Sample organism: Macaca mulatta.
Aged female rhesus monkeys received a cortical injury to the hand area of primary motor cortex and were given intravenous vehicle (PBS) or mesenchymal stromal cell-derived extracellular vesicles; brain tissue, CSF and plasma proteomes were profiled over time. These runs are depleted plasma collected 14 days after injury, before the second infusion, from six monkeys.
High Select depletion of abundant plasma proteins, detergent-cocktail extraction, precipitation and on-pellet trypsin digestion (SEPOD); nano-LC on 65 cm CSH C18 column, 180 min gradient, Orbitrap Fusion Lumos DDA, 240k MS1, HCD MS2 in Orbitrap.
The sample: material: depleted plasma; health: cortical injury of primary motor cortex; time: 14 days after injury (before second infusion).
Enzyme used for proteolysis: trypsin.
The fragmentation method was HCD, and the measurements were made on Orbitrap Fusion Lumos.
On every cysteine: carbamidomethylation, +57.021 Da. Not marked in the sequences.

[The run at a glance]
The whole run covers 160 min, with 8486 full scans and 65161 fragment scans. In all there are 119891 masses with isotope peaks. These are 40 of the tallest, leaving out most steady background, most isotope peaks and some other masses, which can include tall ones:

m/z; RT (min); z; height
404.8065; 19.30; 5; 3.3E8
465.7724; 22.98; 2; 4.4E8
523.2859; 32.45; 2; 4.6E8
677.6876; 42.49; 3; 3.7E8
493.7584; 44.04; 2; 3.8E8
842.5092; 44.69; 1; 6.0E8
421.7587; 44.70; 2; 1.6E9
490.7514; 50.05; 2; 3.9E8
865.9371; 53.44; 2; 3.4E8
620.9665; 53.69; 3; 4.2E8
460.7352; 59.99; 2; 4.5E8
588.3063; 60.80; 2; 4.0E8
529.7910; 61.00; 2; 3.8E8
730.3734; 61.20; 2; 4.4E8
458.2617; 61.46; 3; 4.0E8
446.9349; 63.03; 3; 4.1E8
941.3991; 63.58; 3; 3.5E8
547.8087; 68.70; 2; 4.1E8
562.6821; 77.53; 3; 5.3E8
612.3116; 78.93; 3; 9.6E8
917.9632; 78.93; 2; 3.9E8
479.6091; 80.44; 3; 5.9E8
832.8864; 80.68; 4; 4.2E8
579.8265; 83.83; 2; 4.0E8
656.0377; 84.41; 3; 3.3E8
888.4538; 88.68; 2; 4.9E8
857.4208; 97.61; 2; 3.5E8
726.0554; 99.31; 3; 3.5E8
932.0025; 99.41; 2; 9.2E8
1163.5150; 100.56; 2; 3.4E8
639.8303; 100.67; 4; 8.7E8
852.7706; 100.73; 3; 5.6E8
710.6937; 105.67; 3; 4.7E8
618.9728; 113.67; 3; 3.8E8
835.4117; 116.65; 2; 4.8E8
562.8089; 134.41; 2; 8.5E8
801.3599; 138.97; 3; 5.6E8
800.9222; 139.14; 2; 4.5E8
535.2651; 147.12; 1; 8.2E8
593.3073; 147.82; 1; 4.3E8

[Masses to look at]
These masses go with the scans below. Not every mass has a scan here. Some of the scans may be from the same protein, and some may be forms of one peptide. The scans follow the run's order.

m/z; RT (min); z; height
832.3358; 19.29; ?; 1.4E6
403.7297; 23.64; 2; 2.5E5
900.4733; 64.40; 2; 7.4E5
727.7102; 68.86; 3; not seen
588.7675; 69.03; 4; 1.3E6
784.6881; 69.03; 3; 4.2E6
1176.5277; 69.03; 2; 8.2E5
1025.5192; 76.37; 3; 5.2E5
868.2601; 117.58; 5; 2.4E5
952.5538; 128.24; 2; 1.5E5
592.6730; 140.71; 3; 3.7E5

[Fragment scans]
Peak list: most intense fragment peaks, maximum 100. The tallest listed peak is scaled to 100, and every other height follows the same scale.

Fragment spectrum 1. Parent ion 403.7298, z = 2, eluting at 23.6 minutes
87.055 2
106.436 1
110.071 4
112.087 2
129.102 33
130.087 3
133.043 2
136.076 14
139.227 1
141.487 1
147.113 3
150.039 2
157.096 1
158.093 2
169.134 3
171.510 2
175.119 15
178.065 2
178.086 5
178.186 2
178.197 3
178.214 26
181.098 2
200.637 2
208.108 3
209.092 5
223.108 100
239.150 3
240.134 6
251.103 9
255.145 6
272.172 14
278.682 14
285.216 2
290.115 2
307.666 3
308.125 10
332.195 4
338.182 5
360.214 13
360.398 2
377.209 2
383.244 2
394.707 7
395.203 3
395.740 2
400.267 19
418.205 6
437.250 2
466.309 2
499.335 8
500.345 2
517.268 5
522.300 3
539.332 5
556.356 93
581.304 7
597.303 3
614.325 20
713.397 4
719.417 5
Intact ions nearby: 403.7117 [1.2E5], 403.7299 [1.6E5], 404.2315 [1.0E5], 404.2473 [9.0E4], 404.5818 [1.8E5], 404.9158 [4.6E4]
Marked peaks: 112.09: immonium R-17, 129.10: int. GV-28, 136.08: immonium Y, 157.10: int. GV, 158.09: y1-17, 175.12: y1, 223.11: a2, 251.10: b2, 255.15: y2-17, 272.17: y2, 278.68: y5^2+, 290.12: b3-18, 307.67: b6-18^2+, 308.13: b3, 360.21: y6^2+, 383.24: y3-17, 400.27: y3, 499.34: y4, 539.33: y5-17, 556.36: y5, 614.33: b6-18, 719.42: y6
Best hit: SYGVKPR - moderate; SYVGKPR - very low

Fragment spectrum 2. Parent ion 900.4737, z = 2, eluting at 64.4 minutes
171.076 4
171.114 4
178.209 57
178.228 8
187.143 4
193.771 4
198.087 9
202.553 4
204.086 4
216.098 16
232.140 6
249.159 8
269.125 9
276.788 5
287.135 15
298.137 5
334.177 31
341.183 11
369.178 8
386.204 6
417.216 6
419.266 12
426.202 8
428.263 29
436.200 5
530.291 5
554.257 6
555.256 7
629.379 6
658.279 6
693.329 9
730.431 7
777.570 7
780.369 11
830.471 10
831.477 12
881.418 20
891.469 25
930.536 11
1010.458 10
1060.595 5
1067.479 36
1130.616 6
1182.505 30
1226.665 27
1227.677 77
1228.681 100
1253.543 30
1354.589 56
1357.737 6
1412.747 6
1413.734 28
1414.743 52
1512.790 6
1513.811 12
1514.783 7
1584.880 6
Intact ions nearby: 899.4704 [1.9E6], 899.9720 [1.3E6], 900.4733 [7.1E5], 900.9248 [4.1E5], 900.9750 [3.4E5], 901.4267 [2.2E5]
Marked peaks: 198.09: b3-18, 216.10: b3, 269.13: b4-18, 287.14: b4, 891.47: prec-18^2+, 1513.81: y12, 1584.88: y13
Best hit: SAGASLRRYNEATLYK - very low
Probably co-isolated: LGYITADGETSGSITCR, charge 2, m/z 900.93; its peaks: 171.11: b2, 334.18: b3, 436.20: y3, 780.37: y7, 881.42: y8, 1010.46: y9, 1067.48: y10, 1182.51: y11, 1253.54: y12, 1354.59: y13

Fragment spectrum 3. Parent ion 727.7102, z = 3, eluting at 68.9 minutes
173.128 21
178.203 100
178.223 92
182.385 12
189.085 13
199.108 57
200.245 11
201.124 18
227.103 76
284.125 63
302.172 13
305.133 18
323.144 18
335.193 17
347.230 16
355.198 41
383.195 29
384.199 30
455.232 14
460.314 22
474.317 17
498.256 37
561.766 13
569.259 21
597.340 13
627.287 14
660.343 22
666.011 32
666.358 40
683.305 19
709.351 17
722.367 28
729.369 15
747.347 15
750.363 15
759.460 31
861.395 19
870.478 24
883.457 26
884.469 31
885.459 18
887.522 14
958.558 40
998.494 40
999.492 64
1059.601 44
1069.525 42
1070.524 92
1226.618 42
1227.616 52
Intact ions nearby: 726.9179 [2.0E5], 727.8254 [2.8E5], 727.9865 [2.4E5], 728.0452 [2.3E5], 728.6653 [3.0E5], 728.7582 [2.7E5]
Marked peaks: 305.13: b3-18, 323.14: b3, 347.23: y3, 460.31: y4, 561.77: b10^2+, 747.35: b14^2+, 759.46: y7, 861.40: b16^2+, 870.48: y8-17, 887.52: y8, 958.56: y9, 1059.60: y10
Best hit: NAHGEEKENLTAQALDLSLK - high

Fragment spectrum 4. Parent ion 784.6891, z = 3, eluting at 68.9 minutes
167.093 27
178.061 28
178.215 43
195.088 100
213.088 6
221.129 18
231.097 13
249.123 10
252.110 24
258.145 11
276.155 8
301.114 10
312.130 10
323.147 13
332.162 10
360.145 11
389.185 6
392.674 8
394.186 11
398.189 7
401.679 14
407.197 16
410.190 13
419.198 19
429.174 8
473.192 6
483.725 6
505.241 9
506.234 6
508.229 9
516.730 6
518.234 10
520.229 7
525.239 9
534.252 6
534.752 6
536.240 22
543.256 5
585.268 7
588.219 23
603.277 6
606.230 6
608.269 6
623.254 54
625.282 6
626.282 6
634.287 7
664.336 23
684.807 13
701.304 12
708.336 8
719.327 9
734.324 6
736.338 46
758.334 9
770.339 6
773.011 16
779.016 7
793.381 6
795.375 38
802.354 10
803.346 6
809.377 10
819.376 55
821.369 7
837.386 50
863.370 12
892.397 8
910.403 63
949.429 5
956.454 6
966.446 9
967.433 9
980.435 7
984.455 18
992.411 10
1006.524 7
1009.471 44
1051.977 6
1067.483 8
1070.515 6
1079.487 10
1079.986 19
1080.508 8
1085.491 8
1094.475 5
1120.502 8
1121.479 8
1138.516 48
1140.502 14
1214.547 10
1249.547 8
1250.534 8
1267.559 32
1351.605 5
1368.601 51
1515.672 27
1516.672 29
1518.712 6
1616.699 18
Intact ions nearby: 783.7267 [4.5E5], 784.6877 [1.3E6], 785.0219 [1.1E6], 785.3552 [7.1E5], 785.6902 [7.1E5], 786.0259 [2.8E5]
Marked peaks: 167.09: a2, 195.09: b2, 213.09: int. TE-18, 221.13: int. TF-28, 231.10: int. TE, 249.12: int. TF, 252.11: b3, 258.15: y2-18, 276.16: y2, 301.11: int. AND, 312.13: b7^2+, 323.15: b4, 389.19: y3-18, 394.19: b5, 398.19: y6^2+, 407.20: y3, 410.19: b9-18^2+, 419.20: b9^2+, 473.19: int. EEVD, 483.73: b10-18^2+, 505.24: y8^2+, 508.23: b6, 518.23: y4-18, 520.23: int. MKEM, 534.25: b11-18^2+, 534.75: b11-18^2+ 13C, 536.24: y4, 543.26: b11^2+, 606.23: b7-17, 623.25: b7, 625.28: y10-18^2+, 634.29: y10^2+, 664.34: y5, 684.81: y11^2+, 736.34: b8, 758.33: y12^2+, 770.34: b15-18^2+, 779.02: prec-17^3+, 795.38: y6, 819.38: b9-18, 837.39: b9, 892.40: y7-18, 910.40: y7, 956.45: a10, 966.45: b10-18, 967.43: b10-17, 984.46: b10, 1009.47: y8, 1067.48: b11-18, 1079.49: y19^2+, 1079.99: y19^2+ 13C, 1085.49: b11, 1094.48: b20-18^2+, 1120.50: y9-18, 1121.48: y9-17, 1138.52: y9, 1214.55: b12, 1249.55: y10-18, 1250.53: y10-17, 1267.56: y10, 1368.60: y11, 1515.67: y12, 1516.67: y12 13C
Best hit: GHGAANDLTFTEEVDMKEMEK - very high

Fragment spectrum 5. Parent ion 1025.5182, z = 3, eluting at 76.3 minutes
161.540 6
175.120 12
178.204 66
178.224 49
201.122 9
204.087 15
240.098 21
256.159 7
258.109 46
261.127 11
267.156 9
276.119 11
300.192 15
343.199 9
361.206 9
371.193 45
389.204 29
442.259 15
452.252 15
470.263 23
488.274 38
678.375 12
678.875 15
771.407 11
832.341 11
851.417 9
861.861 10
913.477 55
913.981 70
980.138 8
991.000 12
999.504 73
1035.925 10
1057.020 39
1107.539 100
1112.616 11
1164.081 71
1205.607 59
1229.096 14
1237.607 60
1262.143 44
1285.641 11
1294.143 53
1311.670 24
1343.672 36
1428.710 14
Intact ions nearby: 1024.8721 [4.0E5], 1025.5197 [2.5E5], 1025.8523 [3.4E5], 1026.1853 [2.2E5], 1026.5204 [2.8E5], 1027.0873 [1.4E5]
Marked peaks: 175.12: y1, 201.12: int. SI, 258.11: b3-18, 261.13: int. IM[Oxidation], 276.12: b3, 300.19: int. SIV, 361.21: a4, 371.19: b4-18, 389.20: b4, 470.26: b5-18, 488.27: b5, 678.38: y11^2+, 678.88: y11^2+ 13C, 771.41: y13^2+, 913.48: y16^2+, 913.98: y16^2+ 13C, 991.00: y18-17^2+, 999.50: y18^2+, 1057.02: y19^2+, 1107.54: y20^2+, 1112.62: y9, 1164.08: y21^2+, 1205.61: y22-64^2+, 1229.10: y22-17^2+, 1237.61: y22^2+, 1262.14: y23-64^2+, 1285.64: y23-17^2+, 1294.14: y23^2+, 1343.67: y24^2+
Best hit: STSIVIM[Oxidation]LTDGDANVGESRPEKIQENVR - high

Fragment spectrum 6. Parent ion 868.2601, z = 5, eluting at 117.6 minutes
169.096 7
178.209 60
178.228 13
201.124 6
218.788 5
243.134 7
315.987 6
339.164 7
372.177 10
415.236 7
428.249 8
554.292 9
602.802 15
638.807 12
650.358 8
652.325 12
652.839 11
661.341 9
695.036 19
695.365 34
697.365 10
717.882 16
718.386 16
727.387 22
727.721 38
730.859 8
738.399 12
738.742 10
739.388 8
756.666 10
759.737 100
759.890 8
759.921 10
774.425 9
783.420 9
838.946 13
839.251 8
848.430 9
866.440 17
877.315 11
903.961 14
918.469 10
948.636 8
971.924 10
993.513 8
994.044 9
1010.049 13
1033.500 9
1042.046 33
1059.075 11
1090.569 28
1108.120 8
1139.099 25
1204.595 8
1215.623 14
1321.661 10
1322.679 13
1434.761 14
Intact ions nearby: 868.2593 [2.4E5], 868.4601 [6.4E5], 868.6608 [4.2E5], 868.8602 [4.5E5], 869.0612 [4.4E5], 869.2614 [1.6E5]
Marked peaks: none
Best hit: no peptide assigned

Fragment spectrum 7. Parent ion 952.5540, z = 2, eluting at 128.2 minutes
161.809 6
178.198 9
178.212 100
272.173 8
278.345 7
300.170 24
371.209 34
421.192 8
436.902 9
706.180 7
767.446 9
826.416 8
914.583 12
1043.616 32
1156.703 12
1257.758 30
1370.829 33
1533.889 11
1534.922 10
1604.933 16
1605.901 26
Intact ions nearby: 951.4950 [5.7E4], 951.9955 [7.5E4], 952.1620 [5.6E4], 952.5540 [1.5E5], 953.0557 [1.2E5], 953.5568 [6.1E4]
Marked peaks: 272.17: a2, 300.17: b2, 371.21: b3, 767.45: y12^2+, 914.58: y7, 1043.62: y8, 1156.70: y9, 1257.76: y10, 1370.83: y11, 1533.89: y12, 1604.93: y13
Best hit: LWAYLTIEQLLEKRK - very high

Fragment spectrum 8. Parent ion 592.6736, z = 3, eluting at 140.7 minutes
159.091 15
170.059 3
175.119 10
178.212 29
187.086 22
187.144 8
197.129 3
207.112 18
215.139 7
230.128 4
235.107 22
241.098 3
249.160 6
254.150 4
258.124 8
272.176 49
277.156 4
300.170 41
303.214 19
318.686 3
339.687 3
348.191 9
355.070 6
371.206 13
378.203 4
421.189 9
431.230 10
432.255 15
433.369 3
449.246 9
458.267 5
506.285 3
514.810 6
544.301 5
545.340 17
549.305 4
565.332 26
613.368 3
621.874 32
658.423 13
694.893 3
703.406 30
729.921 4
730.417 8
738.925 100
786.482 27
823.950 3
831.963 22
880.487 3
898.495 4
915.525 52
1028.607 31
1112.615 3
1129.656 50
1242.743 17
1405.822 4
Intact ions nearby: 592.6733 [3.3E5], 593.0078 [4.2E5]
Against scan 7, the neutral mass is about 128.09 Da lighter. Recurring here: that scan's b2 and b3. Moved by the same mass: scan 7's y7 to 786.48 (y6 here), y8 to 915.53 (y7 here), y9 to 1028.61 (y8 here), y10 to 1129.66 (y9 here), y11 to 1242.74 (y10 here).
Marked peaks: 159.09: immonium W, 175.12: y1, 187.14: int. LT-28, 197.13: int. LT-18, 207.11: int. AY-28, 215.14: int. LT, 230.13: int. WA-28, 235.11: int. AY, 249.16: int. YL-28, 258.12: int. WA, 272.18: a2, 277.16: int. YL, 300.17: b2, 303.21: y2, 348.19: int. AYL, 371.21: b3, 378.20: int. YLT, 421.19: int. WAY, 432.26: y3, 458.27: y7^2+, 514.81: y8^2+, 545.34: y4, 565.33: y9^2+, 621.87: y10^2+, 658.42: y5, 694.89: y11-17^2+, 703.41: y11^2+, 729.92: y12-18^2+, 730.42: y12-17^2+, 738.93: y12^2+, 786.48: y6, 831.96: y13^2+, 898.50: y7-17, 915.53: y7, 1028.61: y8, 1129.66: y9, 1242.74: y10
Best hit: LWAYLTIEQLLEKR - very high

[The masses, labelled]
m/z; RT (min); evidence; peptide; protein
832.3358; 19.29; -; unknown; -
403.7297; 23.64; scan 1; SYGVKPR (uncertain); -
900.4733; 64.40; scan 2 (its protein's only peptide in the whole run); SAGASLRRYNEATLYK (only a guess); ANKZF1, if the peptide is right (rests on one peptide)
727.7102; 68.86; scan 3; NAHGEEKENLTAQALDLSLK; ITIH3
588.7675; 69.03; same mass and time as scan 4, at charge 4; GHGAANDLTFTEEVDMKEMEK; ITIH3
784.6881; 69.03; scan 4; GHGAANDLTFTEEVDMKEMEK; ITIH3
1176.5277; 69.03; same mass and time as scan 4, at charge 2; GHGAANDLTFTEEVDMKEMEK; ITIH3
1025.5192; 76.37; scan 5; STSIVIM[Oxidation]LTDGDANVGESRPEKIQENVR; ITIH3
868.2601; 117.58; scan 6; unknown; -
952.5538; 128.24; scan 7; LWAYLTIEQLLEKRK; ITIH3
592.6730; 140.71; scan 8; LWAYLTIEQLLEKR; ITIH3

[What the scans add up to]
- Scans 3, 4, 5, 7 and 8: 5 peptides of Inter-alpha-trypsin inhibitor heavy chain H3 (ITIH3, F7GAT4). These scans cover residues 386-413, 521-541 and 557-591 of its 891 residues.